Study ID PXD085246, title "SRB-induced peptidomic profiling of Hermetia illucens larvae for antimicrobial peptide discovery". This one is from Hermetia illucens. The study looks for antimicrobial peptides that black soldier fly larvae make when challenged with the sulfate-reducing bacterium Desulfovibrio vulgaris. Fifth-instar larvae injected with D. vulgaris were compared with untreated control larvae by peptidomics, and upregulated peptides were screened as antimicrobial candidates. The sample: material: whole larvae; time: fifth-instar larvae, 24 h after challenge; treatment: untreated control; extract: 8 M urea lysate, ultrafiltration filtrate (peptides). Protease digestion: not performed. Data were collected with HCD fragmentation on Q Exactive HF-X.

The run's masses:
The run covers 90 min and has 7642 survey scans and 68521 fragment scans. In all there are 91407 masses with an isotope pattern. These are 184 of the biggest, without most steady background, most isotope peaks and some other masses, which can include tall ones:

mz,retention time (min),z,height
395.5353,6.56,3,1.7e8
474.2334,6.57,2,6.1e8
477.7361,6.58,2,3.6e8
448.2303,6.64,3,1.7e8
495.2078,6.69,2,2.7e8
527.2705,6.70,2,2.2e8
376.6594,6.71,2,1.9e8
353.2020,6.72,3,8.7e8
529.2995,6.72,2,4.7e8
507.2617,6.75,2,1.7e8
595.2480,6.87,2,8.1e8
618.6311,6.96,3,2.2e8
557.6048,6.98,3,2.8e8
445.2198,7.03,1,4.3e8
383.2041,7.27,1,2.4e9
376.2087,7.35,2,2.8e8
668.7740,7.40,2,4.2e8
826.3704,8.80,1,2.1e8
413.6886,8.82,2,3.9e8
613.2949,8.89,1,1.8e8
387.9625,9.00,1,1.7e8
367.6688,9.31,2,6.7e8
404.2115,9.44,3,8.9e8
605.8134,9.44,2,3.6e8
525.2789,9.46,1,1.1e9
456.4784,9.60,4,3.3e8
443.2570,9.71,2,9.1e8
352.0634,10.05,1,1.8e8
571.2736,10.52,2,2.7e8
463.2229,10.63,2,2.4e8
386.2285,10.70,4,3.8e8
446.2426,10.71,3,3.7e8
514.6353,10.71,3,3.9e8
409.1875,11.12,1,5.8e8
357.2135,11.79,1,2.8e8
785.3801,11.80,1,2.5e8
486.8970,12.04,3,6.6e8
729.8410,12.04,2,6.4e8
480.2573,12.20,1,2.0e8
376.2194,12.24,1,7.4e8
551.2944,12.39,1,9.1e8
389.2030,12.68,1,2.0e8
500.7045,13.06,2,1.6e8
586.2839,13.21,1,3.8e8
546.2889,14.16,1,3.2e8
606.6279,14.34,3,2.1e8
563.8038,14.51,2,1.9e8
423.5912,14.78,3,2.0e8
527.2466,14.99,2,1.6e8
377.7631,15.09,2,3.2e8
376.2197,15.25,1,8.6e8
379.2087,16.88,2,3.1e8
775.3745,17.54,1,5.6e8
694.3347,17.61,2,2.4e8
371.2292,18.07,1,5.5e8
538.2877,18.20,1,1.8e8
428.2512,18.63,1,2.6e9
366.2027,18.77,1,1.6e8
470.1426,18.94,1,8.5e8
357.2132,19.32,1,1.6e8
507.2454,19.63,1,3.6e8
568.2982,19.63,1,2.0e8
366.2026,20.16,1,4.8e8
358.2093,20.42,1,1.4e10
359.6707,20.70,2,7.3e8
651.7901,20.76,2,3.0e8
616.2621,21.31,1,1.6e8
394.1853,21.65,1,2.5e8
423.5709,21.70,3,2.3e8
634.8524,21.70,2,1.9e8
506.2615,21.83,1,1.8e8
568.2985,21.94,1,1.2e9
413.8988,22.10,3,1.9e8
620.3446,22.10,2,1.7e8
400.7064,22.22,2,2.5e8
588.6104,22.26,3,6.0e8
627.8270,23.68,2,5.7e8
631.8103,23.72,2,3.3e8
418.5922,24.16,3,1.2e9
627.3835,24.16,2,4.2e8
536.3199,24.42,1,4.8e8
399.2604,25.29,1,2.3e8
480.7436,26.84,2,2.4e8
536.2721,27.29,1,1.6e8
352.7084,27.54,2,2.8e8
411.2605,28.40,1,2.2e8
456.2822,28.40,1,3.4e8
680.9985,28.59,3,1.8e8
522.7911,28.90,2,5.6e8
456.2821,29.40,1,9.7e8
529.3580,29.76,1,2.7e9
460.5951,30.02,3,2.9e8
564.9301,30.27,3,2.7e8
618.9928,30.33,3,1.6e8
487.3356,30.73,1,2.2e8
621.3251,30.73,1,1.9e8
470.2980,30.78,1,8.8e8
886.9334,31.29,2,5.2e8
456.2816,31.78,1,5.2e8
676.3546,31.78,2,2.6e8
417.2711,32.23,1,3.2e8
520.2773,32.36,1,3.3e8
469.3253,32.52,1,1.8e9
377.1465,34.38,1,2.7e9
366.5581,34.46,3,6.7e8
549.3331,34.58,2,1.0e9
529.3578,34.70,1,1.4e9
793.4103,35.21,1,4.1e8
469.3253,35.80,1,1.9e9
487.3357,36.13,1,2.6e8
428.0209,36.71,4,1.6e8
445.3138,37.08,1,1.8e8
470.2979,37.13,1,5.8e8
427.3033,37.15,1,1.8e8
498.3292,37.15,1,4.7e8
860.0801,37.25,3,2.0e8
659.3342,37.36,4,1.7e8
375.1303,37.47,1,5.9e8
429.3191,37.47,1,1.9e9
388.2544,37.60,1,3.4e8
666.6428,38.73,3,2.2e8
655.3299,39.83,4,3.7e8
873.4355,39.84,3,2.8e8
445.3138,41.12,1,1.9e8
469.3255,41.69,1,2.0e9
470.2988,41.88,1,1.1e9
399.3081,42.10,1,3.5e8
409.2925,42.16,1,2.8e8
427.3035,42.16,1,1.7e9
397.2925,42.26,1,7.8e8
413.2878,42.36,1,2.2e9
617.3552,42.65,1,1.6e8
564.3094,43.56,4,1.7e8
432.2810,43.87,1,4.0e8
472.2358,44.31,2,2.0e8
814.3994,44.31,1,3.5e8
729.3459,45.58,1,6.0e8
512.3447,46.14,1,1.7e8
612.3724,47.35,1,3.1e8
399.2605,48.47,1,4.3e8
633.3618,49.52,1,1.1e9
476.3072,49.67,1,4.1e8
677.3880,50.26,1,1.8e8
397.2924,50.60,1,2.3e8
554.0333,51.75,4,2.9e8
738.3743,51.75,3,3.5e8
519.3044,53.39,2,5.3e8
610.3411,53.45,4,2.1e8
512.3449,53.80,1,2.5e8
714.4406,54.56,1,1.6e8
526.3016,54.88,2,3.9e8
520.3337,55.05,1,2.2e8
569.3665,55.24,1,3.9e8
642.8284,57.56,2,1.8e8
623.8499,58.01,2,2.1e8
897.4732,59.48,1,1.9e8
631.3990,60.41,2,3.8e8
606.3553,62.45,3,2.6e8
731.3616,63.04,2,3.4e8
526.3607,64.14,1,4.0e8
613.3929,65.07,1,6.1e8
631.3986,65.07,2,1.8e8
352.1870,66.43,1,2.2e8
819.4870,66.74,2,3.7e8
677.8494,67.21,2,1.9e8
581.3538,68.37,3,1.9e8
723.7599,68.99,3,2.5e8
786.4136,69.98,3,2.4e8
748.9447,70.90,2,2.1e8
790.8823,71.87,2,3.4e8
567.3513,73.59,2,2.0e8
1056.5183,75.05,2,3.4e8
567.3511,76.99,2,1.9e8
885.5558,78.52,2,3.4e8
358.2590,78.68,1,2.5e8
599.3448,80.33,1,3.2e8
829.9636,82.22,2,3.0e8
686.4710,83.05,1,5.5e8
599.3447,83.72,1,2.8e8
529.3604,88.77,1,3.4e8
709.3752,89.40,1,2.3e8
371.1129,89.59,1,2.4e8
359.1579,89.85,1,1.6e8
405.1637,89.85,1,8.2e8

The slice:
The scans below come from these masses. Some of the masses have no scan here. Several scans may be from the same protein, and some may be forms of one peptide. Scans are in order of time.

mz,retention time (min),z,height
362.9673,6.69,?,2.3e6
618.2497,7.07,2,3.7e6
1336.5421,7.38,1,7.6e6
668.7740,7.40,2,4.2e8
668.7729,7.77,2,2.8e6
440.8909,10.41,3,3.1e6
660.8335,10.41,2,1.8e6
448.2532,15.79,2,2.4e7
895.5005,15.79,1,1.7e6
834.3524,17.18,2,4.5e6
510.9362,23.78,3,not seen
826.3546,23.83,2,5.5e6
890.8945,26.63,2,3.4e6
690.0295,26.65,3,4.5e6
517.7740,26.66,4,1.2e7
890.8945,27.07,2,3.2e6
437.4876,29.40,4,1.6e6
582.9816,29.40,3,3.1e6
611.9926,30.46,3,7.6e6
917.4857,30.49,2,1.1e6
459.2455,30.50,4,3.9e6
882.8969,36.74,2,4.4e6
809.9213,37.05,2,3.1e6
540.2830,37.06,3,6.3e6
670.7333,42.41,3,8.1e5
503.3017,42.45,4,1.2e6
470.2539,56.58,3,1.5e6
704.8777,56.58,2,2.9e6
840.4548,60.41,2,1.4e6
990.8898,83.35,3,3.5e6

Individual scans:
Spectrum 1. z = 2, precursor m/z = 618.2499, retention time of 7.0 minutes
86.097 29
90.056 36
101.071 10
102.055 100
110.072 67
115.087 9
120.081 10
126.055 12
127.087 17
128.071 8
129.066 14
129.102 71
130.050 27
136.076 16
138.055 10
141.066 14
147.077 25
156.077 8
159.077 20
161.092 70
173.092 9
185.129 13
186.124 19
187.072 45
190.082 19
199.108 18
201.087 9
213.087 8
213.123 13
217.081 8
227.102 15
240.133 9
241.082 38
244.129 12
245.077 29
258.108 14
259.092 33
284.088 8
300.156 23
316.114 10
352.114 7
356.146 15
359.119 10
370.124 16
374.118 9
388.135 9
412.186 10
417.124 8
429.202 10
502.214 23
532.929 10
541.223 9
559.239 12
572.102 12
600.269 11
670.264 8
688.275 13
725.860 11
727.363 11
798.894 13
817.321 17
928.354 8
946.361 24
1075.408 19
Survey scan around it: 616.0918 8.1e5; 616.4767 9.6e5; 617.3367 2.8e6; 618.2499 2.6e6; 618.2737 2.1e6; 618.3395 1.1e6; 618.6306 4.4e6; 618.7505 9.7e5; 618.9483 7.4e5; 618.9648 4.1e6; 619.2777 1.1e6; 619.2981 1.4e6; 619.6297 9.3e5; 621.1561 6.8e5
Peak assignments:
90.056,y1
102.055,immonium E
161.092,y2
186.124,b2
370.124,int(EEE-H2O)
374.118,int(DEE)
388.135,int(EEE)
412.186,b4-H2O
502.214,int(KDEE)
541.223,b5-H2O
559.239,b5
670.264,b6-H2O
688.275,b6
817.321,b7
928.354,b8-H2O
946.361,b8
1075.408,b9
Peptide call: GKDEEEEEEAA (near certain)
From: EF-hand domain-containing protein (HERILL_LOCUS8170, A0A7R8YX06)

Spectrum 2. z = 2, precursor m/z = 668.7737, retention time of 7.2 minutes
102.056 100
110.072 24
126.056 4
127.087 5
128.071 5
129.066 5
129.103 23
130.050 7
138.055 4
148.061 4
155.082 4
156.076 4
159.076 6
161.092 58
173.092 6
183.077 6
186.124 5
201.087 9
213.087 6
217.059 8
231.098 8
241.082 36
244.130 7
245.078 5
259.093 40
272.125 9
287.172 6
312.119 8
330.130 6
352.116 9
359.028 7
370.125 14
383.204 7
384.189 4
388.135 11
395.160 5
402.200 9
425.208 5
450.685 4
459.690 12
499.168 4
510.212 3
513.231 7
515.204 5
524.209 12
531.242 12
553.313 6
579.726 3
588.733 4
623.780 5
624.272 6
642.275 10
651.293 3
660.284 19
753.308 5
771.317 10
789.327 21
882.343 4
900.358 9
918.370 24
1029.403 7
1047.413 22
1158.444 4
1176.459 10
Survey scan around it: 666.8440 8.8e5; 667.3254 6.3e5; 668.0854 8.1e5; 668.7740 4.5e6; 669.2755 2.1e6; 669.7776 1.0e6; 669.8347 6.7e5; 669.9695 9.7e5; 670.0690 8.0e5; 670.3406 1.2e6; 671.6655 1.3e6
Relative to scan 1, this peptide measures about 101.05 Da heavier. Shared peaks include scan 1's y2. Shifted by that mass: scan 1's b2 to 287.172 (b3 here), b5 to 660.284 (b6 here), b6 to 789.327 (b7 here), b7 to 918.370 (b8 here), b8 to 1047.413 (b9 here).
Peak assignments:
102.056,immonium E
159.076,b2
161.092,y2
173.092,int(EA-CO)
183.077,int(EA-H2O)
186.124,int(GK)
201.087,int(EA)
231.098,int(EE-CO)
241.082,int(EE-H2O)
244.130,int(KD)
245.078,int(DE)
259.093,int(EE)
272.125,y3-H2O
287.172,b3
312.119,int(EEA-H2O)
330.130,int(EEA)
370.125,int(EEE-H2O)
384.189,b4-H2O
388.135,int(EEE)
402.200,b4
450.685,b8-H2O++
459.690,b8++
513.231,b5-H2O
515.204,b9-H2O++
524.209,b9++
531.242,b5
579.726,b10-H2O++
588.733,b10++
642.275,b6-H2O
660.284,b6
771.317,b7-H2O
789.327,b7
900.358,b8-H2O
918.370,b8
1029.403,b9-H2O
1047.413,b9
1158.444,b10-H2O
1176.459,b10
Peptide call: TGKDEEEEEEAA (near certain)
From: EF-hand domain-containing protein (HERILL_LOCUS8170, A0A7R8YX06)

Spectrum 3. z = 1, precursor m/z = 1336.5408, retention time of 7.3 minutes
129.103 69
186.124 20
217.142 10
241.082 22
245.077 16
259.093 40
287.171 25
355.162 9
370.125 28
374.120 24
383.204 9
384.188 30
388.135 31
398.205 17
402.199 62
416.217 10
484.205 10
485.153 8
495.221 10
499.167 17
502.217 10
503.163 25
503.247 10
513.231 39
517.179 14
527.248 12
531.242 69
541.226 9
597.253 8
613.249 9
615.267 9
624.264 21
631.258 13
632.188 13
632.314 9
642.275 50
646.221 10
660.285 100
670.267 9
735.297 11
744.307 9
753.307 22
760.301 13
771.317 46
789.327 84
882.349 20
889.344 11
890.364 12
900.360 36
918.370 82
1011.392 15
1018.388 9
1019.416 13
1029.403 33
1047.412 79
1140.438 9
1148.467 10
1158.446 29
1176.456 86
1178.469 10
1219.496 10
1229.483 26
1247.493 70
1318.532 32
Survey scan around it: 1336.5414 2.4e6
The same neutral mass as scan 2, in a different charge state and at about the same time. The peaks in common include that scan's b3, b4, b5, b6, b7, b8, b9 and b10.
Peak assignments:
186.124,int(GK)
241.082,int(EE-H2O)
245.077,int(DE)
259.093,int(EE)
287.171,b3
370.125,int(EEE-H2O)
374.120,int(DEE)
388.135,int(EEE)
402.199,b4
502.217,int(KDEE)
503.163,int(DEEE)
503.247,a5
517.179,int(EEEE)
531.242,b5
642.275,b6-H2O
660.285,b6
771.317,b7-H2O
789.327,b7
900.360,b8-H2O
918.370,b8
1019.416,a9
1029.403,b9-H2O
1047.412,b9
1148.467,a10
1158.446,b10-H2O
1176.456,b10
1178.469,y10
1219.496,a11
1229.483,b11-H2O
1247.493,b11
1318.532,precursor-H2O
Peptide call: TGKDEEEEEEAA (near certain)
From: EF-hand domain-containing protein (HERILL_LOCUS8170, A0A7R8YX06)

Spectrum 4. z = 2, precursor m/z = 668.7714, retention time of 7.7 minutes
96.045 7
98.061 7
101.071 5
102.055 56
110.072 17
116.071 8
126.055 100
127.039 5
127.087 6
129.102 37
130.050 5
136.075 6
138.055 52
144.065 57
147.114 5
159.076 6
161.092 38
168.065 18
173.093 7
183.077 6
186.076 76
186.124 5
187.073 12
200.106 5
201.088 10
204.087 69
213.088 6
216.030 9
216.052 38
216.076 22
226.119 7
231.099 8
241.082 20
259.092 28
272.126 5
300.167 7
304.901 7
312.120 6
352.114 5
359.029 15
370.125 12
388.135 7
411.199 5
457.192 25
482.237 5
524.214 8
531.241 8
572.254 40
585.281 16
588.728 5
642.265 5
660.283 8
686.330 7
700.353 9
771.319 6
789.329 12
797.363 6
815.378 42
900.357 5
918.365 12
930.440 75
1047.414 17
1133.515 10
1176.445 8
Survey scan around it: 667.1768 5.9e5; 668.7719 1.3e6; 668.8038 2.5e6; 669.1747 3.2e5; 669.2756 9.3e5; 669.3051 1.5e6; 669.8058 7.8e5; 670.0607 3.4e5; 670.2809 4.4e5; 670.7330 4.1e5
Same precursor as scan 2. Recurring here: that scan's b6, b7, b8, b9, b9++, b10, b10++ and y2.
Peak assignments:
102.055,immonium E
159.076,b2
161.092,y2
272.126,y3-H2O
524.214,b9++
531.241,b5
588.728,b10++
642.265,b6-H2O
660.283,b6
771.319,b7-H2O
789.329,b7
900.357,b8-H2O
918.365,b8
1047.414,b9
1176.445,b10
Peptide call: TGKDEEEEEEAA (very likely)
From: EF-hand domain-containing protein (HERILL_LOCUS8170, A0A7R8YX06)

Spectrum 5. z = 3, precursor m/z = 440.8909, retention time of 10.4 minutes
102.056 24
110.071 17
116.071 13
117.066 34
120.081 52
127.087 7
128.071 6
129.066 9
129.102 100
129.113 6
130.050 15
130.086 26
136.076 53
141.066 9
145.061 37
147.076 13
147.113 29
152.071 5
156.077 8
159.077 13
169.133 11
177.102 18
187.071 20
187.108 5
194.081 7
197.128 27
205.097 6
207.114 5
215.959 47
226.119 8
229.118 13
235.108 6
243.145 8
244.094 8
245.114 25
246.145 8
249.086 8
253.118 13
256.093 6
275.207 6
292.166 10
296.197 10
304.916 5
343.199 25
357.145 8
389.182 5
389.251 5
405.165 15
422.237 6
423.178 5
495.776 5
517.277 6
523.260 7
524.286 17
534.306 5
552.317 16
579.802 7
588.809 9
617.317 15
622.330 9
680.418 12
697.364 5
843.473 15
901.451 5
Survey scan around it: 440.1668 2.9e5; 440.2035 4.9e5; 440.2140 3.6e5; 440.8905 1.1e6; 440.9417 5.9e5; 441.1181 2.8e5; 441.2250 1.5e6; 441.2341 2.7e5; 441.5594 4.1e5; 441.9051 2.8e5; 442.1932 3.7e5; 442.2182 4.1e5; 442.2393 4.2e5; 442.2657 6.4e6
Peak assignments:
102.056,immonium E
117.066,a2
120.081,immonium F
129.102,y1-H2O
130.086,y1-NH3
136.076,immonium Y
145.061,b2
147.113,y1
244.094,int(GEG)
256.093,b3-H2O
275.207,y2
389.251,y3
422.237,y6++
495.776,y7++
524.286,y8++
534.306,y4-H2O
552.317,y4
579.802,y9-H2O++
588.809,y9++
617.317,y10++
843.473,y6
Peptide call: SGEGFYKYNKK (near certain)
From: 3-hydroxyacyl-CoA dehydrogenase (HERILL_LOCUS12149, A0A7R8Z1A8)

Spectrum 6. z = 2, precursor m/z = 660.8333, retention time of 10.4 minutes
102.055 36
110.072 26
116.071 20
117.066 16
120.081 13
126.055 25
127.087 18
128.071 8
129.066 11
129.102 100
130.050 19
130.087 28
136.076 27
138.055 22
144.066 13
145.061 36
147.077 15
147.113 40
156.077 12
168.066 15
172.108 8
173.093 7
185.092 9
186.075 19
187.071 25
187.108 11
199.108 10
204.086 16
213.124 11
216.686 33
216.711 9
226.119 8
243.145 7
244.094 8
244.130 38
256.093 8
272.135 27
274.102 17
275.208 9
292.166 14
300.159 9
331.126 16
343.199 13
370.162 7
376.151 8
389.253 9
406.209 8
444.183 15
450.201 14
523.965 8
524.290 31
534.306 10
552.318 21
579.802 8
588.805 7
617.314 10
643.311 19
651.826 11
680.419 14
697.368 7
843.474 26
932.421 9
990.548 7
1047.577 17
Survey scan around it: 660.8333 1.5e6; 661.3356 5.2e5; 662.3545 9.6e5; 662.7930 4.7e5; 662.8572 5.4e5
The same neutral mass as scan 5, at another charge and at about the same time. Shared peaks include scan 5's y1, y2, y3, y4, y6, y8++, y9++ and y10++.
Peak assignments:
102.055,immonium E
117.066,a2
120.081,immonium F
129.102,y1-H2O
130.087,y1-NH3
136.076,immonium Y
145.061,b2
147.113,y1
244.094,int(GEG)
256.093,b3-H2O
274.102,b3
275.208,y2
331.126,b4
389.253,y3
406.209,int(KYN)
524.290,y8++
534.306,y4-H2O
552.318,y4
579.802,y9-H2O++
588.805,y9++
617.314,y10++
651.826,precursor-H2O++
680.419,y5
843.474,y6
932.421,b8
990.548,y7
1047.577,y8
Peptide call: SGEGFYKYNKK (near certain)
From: 3-hydroxyacyl-CoA dehydrogenase (HERILL_LOCUS12149, A0A7R8Z1A8)

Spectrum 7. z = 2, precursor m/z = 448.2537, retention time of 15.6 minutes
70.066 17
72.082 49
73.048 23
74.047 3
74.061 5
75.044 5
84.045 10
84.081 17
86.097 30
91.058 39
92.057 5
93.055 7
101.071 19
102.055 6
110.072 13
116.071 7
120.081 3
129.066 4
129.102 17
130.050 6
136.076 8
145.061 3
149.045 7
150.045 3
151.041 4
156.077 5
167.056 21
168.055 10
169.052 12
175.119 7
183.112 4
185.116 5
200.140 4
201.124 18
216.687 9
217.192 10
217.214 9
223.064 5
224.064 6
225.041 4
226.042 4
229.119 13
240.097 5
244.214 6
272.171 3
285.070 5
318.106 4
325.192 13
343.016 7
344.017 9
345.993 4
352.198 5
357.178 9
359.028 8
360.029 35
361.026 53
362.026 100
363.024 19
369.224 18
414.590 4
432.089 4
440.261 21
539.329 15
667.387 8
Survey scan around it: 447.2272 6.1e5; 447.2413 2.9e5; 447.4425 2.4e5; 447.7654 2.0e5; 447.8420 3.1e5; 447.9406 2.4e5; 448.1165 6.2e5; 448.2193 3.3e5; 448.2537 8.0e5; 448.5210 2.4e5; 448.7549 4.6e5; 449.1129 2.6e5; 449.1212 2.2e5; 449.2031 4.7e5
Peak assignments:
70.066,immonium P
72.082,immonium V
84.045,immonium E-H2O
101.071,immonium Q
102.055,immonium E
175.119,y1
201.124,a2
229.119,b2
272.171,y2
352.198,y3-NH3
357.178,b3
369.224,y3
440.261,y4
539.329,y5
667.387,y6
Peptide call: VEQVAPPR (near certain)
From: Uncharacterized protein (HERILL_LOCUS5475, A0A7R8YSD0)

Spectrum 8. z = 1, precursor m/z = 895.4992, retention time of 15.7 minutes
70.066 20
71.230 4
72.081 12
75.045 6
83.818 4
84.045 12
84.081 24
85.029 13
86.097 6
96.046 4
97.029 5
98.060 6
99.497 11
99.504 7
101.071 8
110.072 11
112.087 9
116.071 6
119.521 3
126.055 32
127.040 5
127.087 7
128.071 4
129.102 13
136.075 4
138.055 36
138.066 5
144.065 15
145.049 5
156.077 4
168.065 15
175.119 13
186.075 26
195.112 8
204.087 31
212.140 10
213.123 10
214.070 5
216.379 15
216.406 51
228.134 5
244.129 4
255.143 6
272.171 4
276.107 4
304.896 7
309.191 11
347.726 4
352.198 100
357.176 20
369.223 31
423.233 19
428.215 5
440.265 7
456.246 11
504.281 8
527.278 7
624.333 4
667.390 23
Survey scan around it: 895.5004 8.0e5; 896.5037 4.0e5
The same neutral mass as scan 7, at another charge and at about the same time. The peaks in common include that scan's b3, y1, y2, y3, y4 and y6.
Peak assignments:
70.066,immonium P
72.081,immonium V
84.045,immonium E-H2O
101.071,immonium Q
112.087,immonium R-NH3
175.119,y1
272.171,y2
357.176,b3
369.223,y3
423.233,y4-NH3
428.215,int(EQVA)
440.265,y4
456.246,b4
527.278,b5
624.333,b6
667.390,y6
Peptide call: VEQVAPPR (near certain)
From: Uncharacterized protein (HERILL_LOCUS5475, A0A7R8YSD0)

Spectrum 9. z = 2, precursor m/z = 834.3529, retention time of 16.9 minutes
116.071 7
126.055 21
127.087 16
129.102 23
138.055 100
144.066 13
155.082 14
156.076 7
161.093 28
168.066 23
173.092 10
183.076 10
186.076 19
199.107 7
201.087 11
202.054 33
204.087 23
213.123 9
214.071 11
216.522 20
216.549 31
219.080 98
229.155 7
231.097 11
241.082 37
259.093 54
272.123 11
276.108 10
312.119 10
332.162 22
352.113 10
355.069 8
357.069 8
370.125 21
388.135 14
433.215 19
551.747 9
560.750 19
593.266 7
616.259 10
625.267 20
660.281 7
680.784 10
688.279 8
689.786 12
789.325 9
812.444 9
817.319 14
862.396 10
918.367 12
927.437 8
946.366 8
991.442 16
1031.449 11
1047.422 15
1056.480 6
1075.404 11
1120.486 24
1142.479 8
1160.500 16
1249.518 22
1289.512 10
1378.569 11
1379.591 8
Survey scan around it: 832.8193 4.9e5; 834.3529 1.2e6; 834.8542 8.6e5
Compared with scan 3, the neutral mass is about 331.16 Da heavier. Moved by the same mass: scan 3's b5 to 862.396 (b8 here), b6 to 991.442 (b9 here), b7 to 1120.486 (b10 here), b8 to 1249.518 (b11 here), b9 to 1378.569 (b12 here).
Peak assignments:
155.082,b2-CH4SO
161.093,y2
219.080,b2
272.123,y3-H2O
332.162,b3
370.125,int(EEE-H2O)
388.135,int(EEE)
433.215,b4
551.747,b10-H2O++
560.750,b10++
616.259,b11-H2O++
625.267,b11++
680.784,b12-H2O++
689.786,b12++
862.396,b8
927.437,b9-CH4SO
991.442,b9
1056.480,b10-CH4SO
1120.486,b10
1249.518,b11
1378.569,b12
Peptide call: AM[Oxidation]LTGKDEEEEEEAA (near certain)
From: EF-hand domain-containing protein (HERILL_LOCUS8170, A0A7R8YX06)

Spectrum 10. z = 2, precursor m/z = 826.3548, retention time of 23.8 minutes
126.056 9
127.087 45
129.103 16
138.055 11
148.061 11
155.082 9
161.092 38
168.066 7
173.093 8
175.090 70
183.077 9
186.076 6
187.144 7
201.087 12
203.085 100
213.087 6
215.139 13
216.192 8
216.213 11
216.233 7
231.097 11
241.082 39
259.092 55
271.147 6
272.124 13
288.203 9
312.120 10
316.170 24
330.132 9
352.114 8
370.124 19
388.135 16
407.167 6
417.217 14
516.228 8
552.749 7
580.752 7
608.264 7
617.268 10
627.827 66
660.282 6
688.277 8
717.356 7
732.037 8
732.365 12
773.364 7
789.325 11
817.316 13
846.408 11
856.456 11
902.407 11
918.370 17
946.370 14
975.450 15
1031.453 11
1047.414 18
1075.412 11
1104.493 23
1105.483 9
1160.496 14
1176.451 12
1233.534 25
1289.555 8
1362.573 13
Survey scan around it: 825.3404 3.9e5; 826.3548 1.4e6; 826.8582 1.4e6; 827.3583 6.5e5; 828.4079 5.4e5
Compared with scan 9, the neutral mass is about 16.00 Da lighter. Recurring here: that scan's y2. Shifted by that mass: that scan's b2 to 203.085, b3 to 316.170, b4 to 417.217, b8 to 846.408, b9 to 975.450.
Peak assignments:
161.092,y2
175.090,a2
203.085,b2
272.124,y3-H2O
312.120,int(EEA-H2O)
316.170,b3
330.132,int(EEA)
370.124,int(EEE-H2O)
388.135,int(EEE)
417.217,b4
552.749,b10++
608.264,b11-H2O++
617.268,b11++
717.356,b7
846.408,b8
975.450,b9
1104.493,b10
1233.534,b11
1362.573,b12
Peptide call: AMLTGKDEEEEEEAA (near certain)
From: EF-hand domain-containing protein (HERILL_LOCUS8170, A0A7R8YX06)

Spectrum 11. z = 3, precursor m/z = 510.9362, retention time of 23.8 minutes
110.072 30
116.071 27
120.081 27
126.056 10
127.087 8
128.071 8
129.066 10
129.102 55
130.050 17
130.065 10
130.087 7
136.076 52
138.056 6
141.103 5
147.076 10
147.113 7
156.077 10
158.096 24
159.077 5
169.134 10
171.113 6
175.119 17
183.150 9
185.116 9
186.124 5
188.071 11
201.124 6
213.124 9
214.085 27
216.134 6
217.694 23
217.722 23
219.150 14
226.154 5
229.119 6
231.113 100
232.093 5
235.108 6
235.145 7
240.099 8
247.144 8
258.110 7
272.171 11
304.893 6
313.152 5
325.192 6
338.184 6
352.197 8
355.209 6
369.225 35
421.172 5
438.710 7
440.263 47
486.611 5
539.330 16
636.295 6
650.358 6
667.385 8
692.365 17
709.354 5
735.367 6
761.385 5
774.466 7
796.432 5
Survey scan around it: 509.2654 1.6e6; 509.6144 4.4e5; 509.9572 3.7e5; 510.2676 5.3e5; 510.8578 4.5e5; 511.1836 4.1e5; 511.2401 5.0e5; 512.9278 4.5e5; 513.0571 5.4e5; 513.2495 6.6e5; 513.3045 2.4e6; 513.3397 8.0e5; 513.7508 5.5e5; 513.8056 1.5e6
Relative to scan 7, this peptide measures about 635.29 Da heavier. The peaks in common include scan 7's y1, y2, y3, y4, y5 and y6.
Peak assignments:
136.076,immonium Y
175.119,y1
185.116,y3++
216.134,b2
272.171,y2
352.197,y3-NH3
369.225,y3
421.172,int(EQY)
440.263,y4
539.330,y5
636.295,b5
650.358,y6-NH3
667.385,y6
735.367,b6
796.432,y7
Peptide call: SKEQYVEQVAPPR (near certain)
From: Uncharacterized protein (HERILL_LOCUS5475, A0A7R8YSD0)

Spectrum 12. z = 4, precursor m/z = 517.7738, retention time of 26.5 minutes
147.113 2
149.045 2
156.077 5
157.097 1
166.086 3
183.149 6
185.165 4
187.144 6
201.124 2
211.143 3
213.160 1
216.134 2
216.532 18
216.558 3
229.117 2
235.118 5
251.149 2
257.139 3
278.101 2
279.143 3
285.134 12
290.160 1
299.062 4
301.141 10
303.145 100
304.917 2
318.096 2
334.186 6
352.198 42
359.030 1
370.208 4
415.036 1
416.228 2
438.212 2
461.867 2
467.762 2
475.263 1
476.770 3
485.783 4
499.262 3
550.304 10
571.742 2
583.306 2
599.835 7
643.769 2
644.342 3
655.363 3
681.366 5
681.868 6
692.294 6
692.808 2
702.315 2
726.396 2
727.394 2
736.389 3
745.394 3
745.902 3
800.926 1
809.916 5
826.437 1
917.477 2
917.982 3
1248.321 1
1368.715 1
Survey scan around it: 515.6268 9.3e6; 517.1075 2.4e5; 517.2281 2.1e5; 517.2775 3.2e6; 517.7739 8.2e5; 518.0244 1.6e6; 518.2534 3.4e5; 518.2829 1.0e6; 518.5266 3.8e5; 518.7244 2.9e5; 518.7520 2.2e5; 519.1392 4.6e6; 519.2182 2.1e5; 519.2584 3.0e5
Peak assignments:
166.086,y1
235.118,b2
485.783,y8++
550.304,y9++
599.835,y10++
644.342,y16+++
655.363,y5-NH3
681.366,y11++
681.868,y11++ iso1
726.396,y6-NH3
736.389,y12-H2O++
745.394,y12++
809.916,y13++
917.477,y15++
917.982,y15++ iso1
Peptide call: HPSKEQYVEQVAPPRRF (near certain)
From: Uncharacterized protein (HERILL_LOCUS5475, A0A7R8YSD0)

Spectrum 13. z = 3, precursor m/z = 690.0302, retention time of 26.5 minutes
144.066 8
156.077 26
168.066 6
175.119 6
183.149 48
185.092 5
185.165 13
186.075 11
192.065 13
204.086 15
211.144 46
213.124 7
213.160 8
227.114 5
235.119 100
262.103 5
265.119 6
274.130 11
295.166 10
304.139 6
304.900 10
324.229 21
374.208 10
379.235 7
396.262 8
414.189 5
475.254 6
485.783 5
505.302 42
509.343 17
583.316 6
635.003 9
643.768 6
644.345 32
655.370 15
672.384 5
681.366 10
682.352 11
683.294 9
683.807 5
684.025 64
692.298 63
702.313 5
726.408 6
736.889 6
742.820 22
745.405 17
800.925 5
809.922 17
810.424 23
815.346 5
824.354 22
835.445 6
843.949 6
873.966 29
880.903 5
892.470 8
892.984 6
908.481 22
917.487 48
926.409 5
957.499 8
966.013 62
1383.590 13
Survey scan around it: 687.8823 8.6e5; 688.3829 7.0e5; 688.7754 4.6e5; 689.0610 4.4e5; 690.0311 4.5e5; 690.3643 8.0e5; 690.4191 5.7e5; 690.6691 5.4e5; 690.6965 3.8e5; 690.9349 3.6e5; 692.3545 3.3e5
The same neutral mass as scan 12, at another charge and at about the same time. Recurring here: that scan's b2, y8++, y11++, y12++, y13++, y15++ and y16+++.
Peak assignments:
235.119,b2
304.139,b3-H2O
485.783,y8++
644.345,y16+++
655.370,y5-NH3
681.366,y11++
684.025,precursor-H2O+++
726.408,y6-NH3
736.889,y12-NH3++
745.405,y12++
800.925,y13-H2O++
809.922,y13++
810.424,y13++ iso1
908.481,y15-H2O++
917.487,y15++
957.499,y16-NH3++
966.013,y16++
Peptide call: HPSKEQYVEQVAPPRRF (near certain)
From: Uncharacterized protein (HERILL_LOCUS5475, A0A7R8YSD0)

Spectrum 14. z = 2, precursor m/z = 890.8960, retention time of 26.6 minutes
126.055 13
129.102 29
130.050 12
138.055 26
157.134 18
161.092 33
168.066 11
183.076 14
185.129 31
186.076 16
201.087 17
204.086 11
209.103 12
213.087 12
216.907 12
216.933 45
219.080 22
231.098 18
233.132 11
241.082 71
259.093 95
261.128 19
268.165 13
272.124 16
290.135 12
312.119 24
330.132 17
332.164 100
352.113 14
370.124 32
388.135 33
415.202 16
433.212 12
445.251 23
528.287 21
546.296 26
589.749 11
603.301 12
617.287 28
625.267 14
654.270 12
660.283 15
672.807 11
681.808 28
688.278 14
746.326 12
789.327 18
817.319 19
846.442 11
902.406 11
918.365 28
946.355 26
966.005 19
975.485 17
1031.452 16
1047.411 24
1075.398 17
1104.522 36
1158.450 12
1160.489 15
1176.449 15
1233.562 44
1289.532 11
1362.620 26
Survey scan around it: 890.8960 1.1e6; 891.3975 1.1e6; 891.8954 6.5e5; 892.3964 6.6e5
Compared with scan 9, this peptide measures about 113.09 Da heavier. Recurring here: that scan's y2. Moved by the same mass: that scan's b2 to 332.164 (b3 here), b3 to 445.251 (b4 here), b4 to 546.296 (b5 here), b8 to 975.485 (b9 here), b9 to 1104.522 (b10 here).
Peak assignments:
157.134,a2
161.092,y2
185.129,b2
268.165,b3-CH4SO
272.124,y3-H2O
290.135,y3
312.119,int(EEA-H2O)
330.132,int(EEA)
332.164,b3
370.124,int(EEE-H2O)
388.135,int(EEE)
415.202,b8-NH3++
433.212,int(AM[Oxidation]LT)
445.251,b4
528.287,b5-H2O
546.296,b5
589.749,y10++
617.287,b11++
672.807,b12-H2O++
681.808,b12++
746.326,b13++
846.442,b8
975.485,b9
1104.522,b10
1233.562,b11
1362.620,b12
Peptide call: IAM[Oxidation]LTGKDEEEEEEAA (near certain)
From: EF-hand domain-containing protein (HERILL_LOCUS8170, A0A7R8YX06)

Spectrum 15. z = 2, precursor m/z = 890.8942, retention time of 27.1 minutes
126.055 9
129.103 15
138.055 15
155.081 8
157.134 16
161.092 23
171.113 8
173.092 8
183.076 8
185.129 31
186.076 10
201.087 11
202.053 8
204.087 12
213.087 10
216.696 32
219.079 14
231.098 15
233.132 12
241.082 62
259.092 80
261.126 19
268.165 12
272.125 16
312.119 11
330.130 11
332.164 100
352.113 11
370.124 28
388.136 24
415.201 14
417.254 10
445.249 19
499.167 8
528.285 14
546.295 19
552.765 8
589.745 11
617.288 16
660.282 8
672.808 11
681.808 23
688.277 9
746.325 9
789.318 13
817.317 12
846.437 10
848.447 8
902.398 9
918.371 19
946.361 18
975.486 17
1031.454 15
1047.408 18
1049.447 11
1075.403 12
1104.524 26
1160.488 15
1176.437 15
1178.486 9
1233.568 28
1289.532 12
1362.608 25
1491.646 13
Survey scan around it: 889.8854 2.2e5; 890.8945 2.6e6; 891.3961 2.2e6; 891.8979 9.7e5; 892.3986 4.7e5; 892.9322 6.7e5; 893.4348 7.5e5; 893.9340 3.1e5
The same precursor as scan 14. The peaks in common include scan 14's b9, b10, b11, b11++, b12, b12++, b13++ and y2.
Peak assignments:
157.134,a2
161.092,y2
185.129,b2
268.165,b3-CH4SO
272.125,y3-H2O
312.119,int(EEA-H2O)
330.130,int(EEA)
332.164,b3
370.124,int(EEE-H2O)
388.136,int(EEE)
417.254,a4
445.249,b4
528.285,b5-H2O
546.295,b5
552.765,b10++
617.288,b11++
672.808,b12-H2O++
681.808,b12++
746.325,b13++
846.437,b8
975.486,b9
1104.524,b10
1233.568,b11
1362.608,b12
1491.646,b13
Peptide call: IAM[Oxidation]LTGKDEEEEEEAA (near certain)
From: EF-hand domain-containing protein (HERILL_LOCUS8170, A0A7R8YX06)

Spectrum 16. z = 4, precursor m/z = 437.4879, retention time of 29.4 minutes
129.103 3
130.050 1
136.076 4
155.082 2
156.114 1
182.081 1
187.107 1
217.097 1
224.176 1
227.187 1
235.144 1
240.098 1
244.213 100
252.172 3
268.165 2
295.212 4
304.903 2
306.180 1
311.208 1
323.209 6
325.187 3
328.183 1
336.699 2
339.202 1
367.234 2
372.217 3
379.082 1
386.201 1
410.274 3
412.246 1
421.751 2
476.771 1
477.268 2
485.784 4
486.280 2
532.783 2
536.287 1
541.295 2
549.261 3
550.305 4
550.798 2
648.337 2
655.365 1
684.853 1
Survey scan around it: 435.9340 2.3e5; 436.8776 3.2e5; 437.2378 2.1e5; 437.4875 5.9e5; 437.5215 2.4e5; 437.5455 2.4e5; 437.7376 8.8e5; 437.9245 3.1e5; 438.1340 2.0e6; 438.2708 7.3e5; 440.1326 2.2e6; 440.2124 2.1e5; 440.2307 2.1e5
Peak assignments:
136.076,immonium Y
328.183,y5-NH3++
336.699,y5++
372.217,y6++
386.201,b3
421.751,y7++
477.268,y8-NH3++
485.784,y8++
541.295,y9-H2O++
549.261,b4
550.305,y9++
648.337,b5
655.365,y5-NH3
Peptide call: KEQYVEQVAPPRRF (near certain)
From: Uncharacterized protein (HERILL_LOCUS5475, A0A7R8YSD0)

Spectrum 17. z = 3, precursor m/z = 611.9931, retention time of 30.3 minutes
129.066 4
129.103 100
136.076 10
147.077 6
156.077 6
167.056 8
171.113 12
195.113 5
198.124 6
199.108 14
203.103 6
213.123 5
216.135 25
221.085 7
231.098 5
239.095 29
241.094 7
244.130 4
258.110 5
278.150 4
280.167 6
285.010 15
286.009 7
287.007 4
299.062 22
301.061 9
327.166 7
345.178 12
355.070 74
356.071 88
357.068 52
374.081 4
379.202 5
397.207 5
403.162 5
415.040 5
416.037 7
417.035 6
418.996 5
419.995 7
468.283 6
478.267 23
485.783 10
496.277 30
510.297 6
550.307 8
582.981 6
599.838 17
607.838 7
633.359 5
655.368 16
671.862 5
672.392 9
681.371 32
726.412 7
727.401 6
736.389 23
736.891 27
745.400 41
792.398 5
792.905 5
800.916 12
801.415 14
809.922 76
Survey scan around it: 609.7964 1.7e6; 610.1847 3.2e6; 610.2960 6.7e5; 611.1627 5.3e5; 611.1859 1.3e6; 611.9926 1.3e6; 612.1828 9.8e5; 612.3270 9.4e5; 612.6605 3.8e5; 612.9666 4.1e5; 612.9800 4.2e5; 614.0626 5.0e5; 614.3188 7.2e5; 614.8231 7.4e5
Against scan 12, the neutral mass is about 234.11 Da lighter. The peaks in common include scan 12's y8++, y9++, y10++, y11++, y12++ and y13++.
Peak assignments:
136.076,immonium Y
198.124,b2-H2O
199.108,b2-NH3
216.135,b2
327.166,b3-H2O
345.178,b3
485.783,y8++
550.307,y9++
582.981,y14+++
599.838,y10++
655.368,y5-NH3
672.392,y5
681.371,y11++
726.412,y6-NH3
736.389,y12-H2O++
736.891,y12-NH3++
745.400,y12++
800.916,y13-H2O++
801.415,y13-NH3++
809.922,y13++
Peptide call: SKEQYVEQVAPPRRF (near certain)
From: Uncharacterized protein (HERILL_LOCUS5475, A0A7R8YSD0)

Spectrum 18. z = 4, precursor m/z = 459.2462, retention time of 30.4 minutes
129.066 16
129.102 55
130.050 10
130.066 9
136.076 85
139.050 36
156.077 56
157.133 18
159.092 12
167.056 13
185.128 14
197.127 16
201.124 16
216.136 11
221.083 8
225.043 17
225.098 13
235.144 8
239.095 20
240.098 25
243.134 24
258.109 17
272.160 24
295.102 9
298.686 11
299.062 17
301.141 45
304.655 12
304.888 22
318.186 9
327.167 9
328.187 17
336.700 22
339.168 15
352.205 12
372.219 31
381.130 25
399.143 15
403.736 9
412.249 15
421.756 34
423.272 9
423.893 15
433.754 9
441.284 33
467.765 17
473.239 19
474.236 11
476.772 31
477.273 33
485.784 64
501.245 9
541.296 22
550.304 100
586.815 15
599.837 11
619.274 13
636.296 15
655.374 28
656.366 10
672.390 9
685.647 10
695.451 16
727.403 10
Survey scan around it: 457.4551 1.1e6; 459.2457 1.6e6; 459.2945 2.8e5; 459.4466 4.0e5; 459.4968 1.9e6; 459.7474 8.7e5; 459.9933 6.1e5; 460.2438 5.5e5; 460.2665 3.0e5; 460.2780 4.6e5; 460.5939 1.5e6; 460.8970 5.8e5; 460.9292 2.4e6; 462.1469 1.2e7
Same neutral mass as scan 17, in a different charge state and at about the same time. Recurring here: that scan's b2, y5, y8++, y9++ and y10++.
Peak assignments:
136.076,immonium Y
216.136,b2
327.167,b3-H2O
328.187,y5-NH3++
336.700,y5++
372.219,y6++
421.756,y7++
473.239,b4
477.273,y8-NH3++
485.784,y8++
541.296,y9-H2O++
550.304,y9++
599.837,y10++
619.274,b5-NH3
636.296,b5
655.374,y5-NH3
672.390,y5
Peptide call: SKEQYVEQVAPPRRF (near certain)
From: Uncharacterized protein (HERILL_LOCUS5475, A0A7R8YSD0)

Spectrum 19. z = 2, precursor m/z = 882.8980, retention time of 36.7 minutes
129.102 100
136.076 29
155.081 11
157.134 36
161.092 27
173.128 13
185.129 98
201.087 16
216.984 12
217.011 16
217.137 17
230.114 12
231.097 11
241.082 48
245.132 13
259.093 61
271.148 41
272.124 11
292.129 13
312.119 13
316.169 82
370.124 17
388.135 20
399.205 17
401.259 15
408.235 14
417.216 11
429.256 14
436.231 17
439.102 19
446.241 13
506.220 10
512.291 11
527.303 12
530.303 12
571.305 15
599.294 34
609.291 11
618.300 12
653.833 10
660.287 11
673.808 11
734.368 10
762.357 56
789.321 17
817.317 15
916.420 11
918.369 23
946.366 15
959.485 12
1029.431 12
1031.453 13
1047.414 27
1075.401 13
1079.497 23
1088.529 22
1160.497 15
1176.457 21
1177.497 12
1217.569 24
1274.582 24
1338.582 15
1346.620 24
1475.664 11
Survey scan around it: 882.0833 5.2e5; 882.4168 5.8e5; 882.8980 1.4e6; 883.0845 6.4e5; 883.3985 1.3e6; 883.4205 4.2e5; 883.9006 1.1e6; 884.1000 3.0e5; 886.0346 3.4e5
Against scan 15, the neutral mass is about 15.99 Da lighter. Recurring here: scan 15's b2 and y2. Moved by the same mass: scan 15's b3 to 316.169, b4 to 429.256, b5 to 530.303, b9 to 959.485, b10 to 1088.529.
Peak assignments:
157.134,a2
161.092,y2
185.129,b2
272.124,y3-H2O
316.169,b3
370.124,int(EEE-H2O)
388.135,int(EEE)
401.259,a4
417.216,int(AMLT)
429.256,b4
512.291,b5-H2O
530.303,b5
609.291,b11++
673.808,b12++
959.485,b9
1088.529,b10
1217.569,b11
1346.620,b12
1475.664,b13
Peptide call: IAMLTGKDEEEEEEAA (near certain)
From: EF-hand domain-containing protein (HERILL_LOCUS8170, A0A7R8YX06)

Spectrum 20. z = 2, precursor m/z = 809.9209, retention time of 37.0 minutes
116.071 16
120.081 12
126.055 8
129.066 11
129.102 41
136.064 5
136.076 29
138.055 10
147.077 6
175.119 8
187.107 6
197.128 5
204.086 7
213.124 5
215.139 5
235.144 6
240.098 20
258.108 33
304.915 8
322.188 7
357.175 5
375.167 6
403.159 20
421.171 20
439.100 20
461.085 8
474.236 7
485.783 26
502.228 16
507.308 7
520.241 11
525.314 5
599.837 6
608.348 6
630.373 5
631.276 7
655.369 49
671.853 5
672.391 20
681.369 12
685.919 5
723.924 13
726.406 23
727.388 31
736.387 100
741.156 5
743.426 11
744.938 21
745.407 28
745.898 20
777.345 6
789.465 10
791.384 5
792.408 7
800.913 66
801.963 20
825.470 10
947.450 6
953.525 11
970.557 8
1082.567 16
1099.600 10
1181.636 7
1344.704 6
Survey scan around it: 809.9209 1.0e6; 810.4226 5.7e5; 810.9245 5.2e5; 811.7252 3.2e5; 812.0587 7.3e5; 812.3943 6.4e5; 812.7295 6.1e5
Compared with scan 16, this peptide measures about 128.10 Da lighter. The peaks in common include scan 16's y8++. Moved by the same mass: that scan's b3 to 258.108 (b2 here), b4 to 421.171 (b3 here), b5 to 520.241 (b4 here).
Peak assignments:
120.081,immonium F
136.076,immonium Y
240.098,b2-H2O
258.108,b2
322.188,y2
357.175,int(VEQ)
403.159,b3-H2O
421.171,b3
485.783,y8++
502.228,b4-H2O
520.241,b4
599.837,y10++
631.276,b5-H2O
655.369,y5-NH3
672.391,y5
681.369,y11++
726.406,y6-NH3
727.388,b12++
736.387,y12-H2O++
743.426,y6
777.345,b6
800.913,precursor-H2O++
825.470,y7-NH3
947.450,b8
953.525,y8-NH3
970.557,y8
1082.567,y9-NH3
1099.600,y9
1181.636,y10-NH3
1344.704,y11-NH3
Peptide call: EQYVEQVAPPRRF (near certain)
From: Uncharacterized protein (HERILL_LOCUS5475, A0A7R8YSD0)

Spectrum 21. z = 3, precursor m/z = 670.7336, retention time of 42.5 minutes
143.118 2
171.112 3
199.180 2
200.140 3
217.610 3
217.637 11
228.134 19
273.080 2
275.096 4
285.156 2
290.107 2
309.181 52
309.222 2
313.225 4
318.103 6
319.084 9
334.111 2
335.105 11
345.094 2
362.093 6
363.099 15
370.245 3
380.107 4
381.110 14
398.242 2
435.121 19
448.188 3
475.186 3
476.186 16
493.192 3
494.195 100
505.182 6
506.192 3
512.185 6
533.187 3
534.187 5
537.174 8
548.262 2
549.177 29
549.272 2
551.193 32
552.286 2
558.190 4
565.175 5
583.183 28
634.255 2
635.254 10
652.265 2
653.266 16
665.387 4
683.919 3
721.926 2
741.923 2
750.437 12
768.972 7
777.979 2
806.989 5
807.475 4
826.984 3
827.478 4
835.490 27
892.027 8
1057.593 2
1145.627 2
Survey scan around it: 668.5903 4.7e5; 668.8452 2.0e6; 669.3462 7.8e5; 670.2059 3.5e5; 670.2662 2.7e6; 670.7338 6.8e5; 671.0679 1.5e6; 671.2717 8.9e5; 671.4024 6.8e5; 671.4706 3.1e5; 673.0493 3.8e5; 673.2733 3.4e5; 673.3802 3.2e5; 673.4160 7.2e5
Peak assignments:
200.140,a3
228.134,b3
370.245,a5
398.242,b5
548.262,y5
665.387,y12++
721.926,y13++
741.923,y14-NH3++
750.437,y14++
806.989,y15++
826.984,y16-NH3++
835.490,y16++
892.027,y17++
1057.593,y9-NH3
1145.627,y10
Peptide call: GGLIGLGIALAKNRKTANKD (very likely)
From: Mitochondrial fission 1 protein (HERILL_LOCUS8761, A0A7R8URZ2)

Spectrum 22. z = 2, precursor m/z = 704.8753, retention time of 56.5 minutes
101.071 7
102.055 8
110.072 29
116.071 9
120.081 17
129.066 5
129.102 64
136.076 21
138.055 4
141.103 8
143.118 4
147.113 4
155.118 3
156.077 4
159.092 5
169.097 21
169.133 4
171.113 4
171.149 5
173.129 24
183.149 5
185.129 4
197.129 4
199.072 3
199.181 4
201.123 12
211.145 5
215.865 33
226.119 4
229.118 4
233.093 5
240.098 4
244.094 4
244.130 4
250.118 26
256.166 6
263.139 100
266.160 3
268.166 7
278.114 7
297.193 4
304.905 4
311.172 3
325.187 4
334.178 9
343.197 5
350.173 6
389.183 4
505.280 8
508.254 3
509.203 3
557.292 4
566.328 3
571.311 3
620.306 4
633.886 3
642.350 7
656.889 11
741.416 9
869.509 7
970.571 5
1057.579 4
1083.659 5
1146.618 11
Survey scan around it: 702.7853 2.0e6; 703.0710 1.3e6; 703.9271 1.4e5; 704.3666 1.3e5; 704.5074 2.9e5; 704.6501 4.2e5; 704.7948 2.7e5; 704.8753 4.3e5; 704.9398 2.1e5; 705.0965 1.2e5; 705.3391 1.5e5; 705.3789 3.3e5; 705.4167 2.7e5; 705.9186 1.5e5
Peak assignments:
120.081,immonium F
136.076,immonium Y
250.118,a2
263.139,y2
278.114,b2
334.178,y3
343.197,int(KVD)
389.183,b3-NH3
505.280,b4
566.328,y10++
620.306,b5
1057.579,b9-H2O
1146.618,b10
Peptide call: NYKVDVDKLAPF (very likely)
From: H15 domain-containing protein (HERILL_LOCUS10017, A0A7R8YWY3)

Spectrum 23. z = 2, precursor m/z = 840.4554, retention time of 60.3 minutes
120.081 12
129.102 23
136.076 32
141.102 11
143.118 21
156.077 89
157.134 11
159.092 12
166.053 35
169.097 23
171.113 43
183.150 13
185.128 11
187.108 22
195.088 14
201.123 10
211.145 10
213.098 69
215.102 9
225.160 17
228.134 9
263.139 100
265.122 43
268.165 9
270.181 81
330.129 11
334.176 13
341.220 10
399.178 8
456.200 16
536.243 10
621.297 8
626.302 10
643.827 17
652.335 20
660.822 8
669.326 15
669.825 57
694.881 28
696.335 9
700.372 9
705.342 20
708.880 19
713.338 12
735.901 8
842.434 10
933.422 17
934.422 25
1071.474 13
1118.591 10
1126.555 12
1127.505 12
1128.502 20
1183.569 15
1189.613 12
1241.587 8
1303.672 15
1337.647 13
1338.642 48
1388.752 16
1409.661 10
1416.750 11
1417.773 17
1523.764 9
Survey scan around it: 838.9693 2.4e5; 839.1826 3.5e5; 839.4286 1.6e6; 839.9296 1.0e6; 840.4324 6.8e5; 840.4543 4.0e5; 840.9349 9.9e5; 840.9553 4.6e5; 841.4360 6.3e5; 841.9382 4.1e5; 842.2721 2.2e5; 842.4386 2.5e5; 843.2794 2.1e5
Against scan 22, this peptide measures about 271.16 Da heavier. The peaks in common include scan 22's y2 and y3. Moved by the same mass: that scan's b10 to 1417.773 (b13 here).
Peak assignments:
120.081,immonium F
136.076,immonium Y
157.134,a2
185.128,b2
263.139,y2
334.176,y3
700.372,b13-H2O++
1417.773,b13
Peptide call: LASNYKVDVDKLAPF (toss-up)
From: H15 domain-containing protein (HERILL_LOCUS10017, A0A7R8YWY3), if the peptide is right
Likely co-fragmented peptide: GLVAPLGHGYSGLGWGH, charge 2, m/z 839.43; its peaks: y1 156.077, b2 171.113, y2 213.098, b3 270.181, b4 341.220, y3 399.178, y4 456.200, y6 626.302, y7 713.338, y9 933.422, y11 1127.505, y13 1337.647

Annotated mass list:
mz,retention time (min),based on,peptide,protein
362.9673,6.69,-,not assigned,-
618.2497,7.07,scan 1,GKDEEEEEEAA,EF-hand domain-containing protein (A0A7R8YX06)
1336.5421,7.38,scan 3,TGKDEEEEEEAA,EF-hand domain-containing protein (A0A7R8YX06)
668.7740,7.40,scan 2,TGKDEEEEEEAA,EF-hand domain-containing protein (A0A7R8YX06)
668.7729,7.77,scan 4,TGKDEEEEEEAA,EF-hand domain-containing protein (A0A7R8YX06)
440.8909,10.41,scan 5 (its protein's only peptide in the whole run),SGEGFYKYNKK,3-hydroxyacyl-CoA dehydrogenase (A0A7R8Z1A8) (rests on one peptide)
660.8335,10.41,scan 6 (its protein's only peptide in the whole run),SGEGFYKYNKK,3-hydroxyacyl-CoA dehydrogenase (A0A7R8Z1A8) (rests on one peptide)
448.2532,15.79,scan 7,VEQVAPPR,Uncharacterized protein (A0A7R8YSD0)
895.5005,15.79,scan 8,VEQVAPPR,Uncharacterized protein (A0A7R8YSD0)
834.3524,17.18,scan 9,AM[Oxidation]LTGKDEEEEEEAA,EF-hand domain-containing protein (A0A7R8YX06)
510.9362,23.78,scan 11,SKEQYVEQVAPPR,Uncharacterized protein (A0A7R8YSD0)
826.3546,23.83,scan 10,AMLTGKDEEEEEEAA,EF-hand domain-containing protein (A0A7R8YX06)
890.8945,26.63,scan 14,IAM[Oxidation]LTGKDEEEEEEAA,EF-hand domain-containing protein (A0A7R8YX06)
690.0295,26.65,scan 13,HPSKEQYVEQVAPPRRF,Uncharacterized protein (A0A7R8YSD0)
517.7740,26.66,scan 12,HPSKEQYVEQVAPPRRF,Uncharacterized protein (A0A7R8YSD0)
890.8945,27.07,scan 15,IAM[Oxidation]LTGKDEEEEEEAA,EF-hand domain-containing protein (A0A7R8YX06)
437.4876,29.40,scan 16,KEQYVEQVAPPRRF,Uncharacterized protein (A0A7R8YSD0)
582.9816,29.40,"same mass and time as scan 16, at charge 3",KEQYVEQVAPPRRF,Uncharacterized protein (A0A7R8YSD0)
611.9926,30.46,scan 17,SKEQYVEQVAPPRRF,Uncharacterized protein (A0A7R8YSD0)
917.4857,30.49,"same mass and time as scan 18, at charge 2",SKEQYVEQVAPPRRF,Uncharacterized protein (A0A7R8YSD0)
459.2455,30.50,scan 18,SKEQYVEQVAPPRRF,Uncharacterized protein (A0A7R8YSD0)
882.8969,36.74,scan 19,IAMLTGKDEEEEEEAA,EF-hand domain-containing protein (A0A7R8YX06)
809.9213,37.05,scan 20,EQYVEQVAPPRRF,Uncharacterized protein (A0A7R8YSD0)
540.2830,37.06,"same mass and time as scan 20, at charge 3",EQYVEQVAPPRRF,Uncharacterized protein (A0A7R8YSD0)
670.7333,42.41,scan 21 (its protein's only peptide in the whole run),GGLIGLGIALAKNRKTANKD,Mitochondrial fission 1 protein (A0A7R8URZ2) (rests on one peptide)
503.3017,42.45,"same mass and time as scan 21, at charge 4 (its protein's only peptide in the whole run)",GGLIGLGIALAKNRKTANKD,Mitochondrial fission 1 protein (A0A7R8URZ2) (rests on one peptide)
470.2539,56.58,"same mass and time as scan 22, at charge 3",NYKVDVDKLAPF,H15 domain-containing protein (A0A7R8YWY3)
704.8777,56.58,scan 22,NYKVDVDKLAPF,H15 domain-containing protein (A0A7R8YWY3)
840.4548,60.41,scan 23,LASNYKVDVDKLAPF (uncertain),"H15 domain-containing protein (A0A7R8YWY3), if the peptide is right"
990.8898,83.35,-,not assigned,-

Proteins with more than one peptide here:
- Scans 1, 2, 3, 4, 9, 10, 14, 15 and 19: 4 peptides of EF-hand domain-containing protein (HERILL_LOCUS8170, A0A7R8YX06). These scans cover residues 205-220 of its 220 residues.
- Scans 7, 8, 11, 12, 13, 16, 17, 18 and 20: 6 peptides of Uncharacterized protein (HERILL_LOCUS5475, A0A7R8YSD0). These scans cover residues 108-124 of its 124 residues.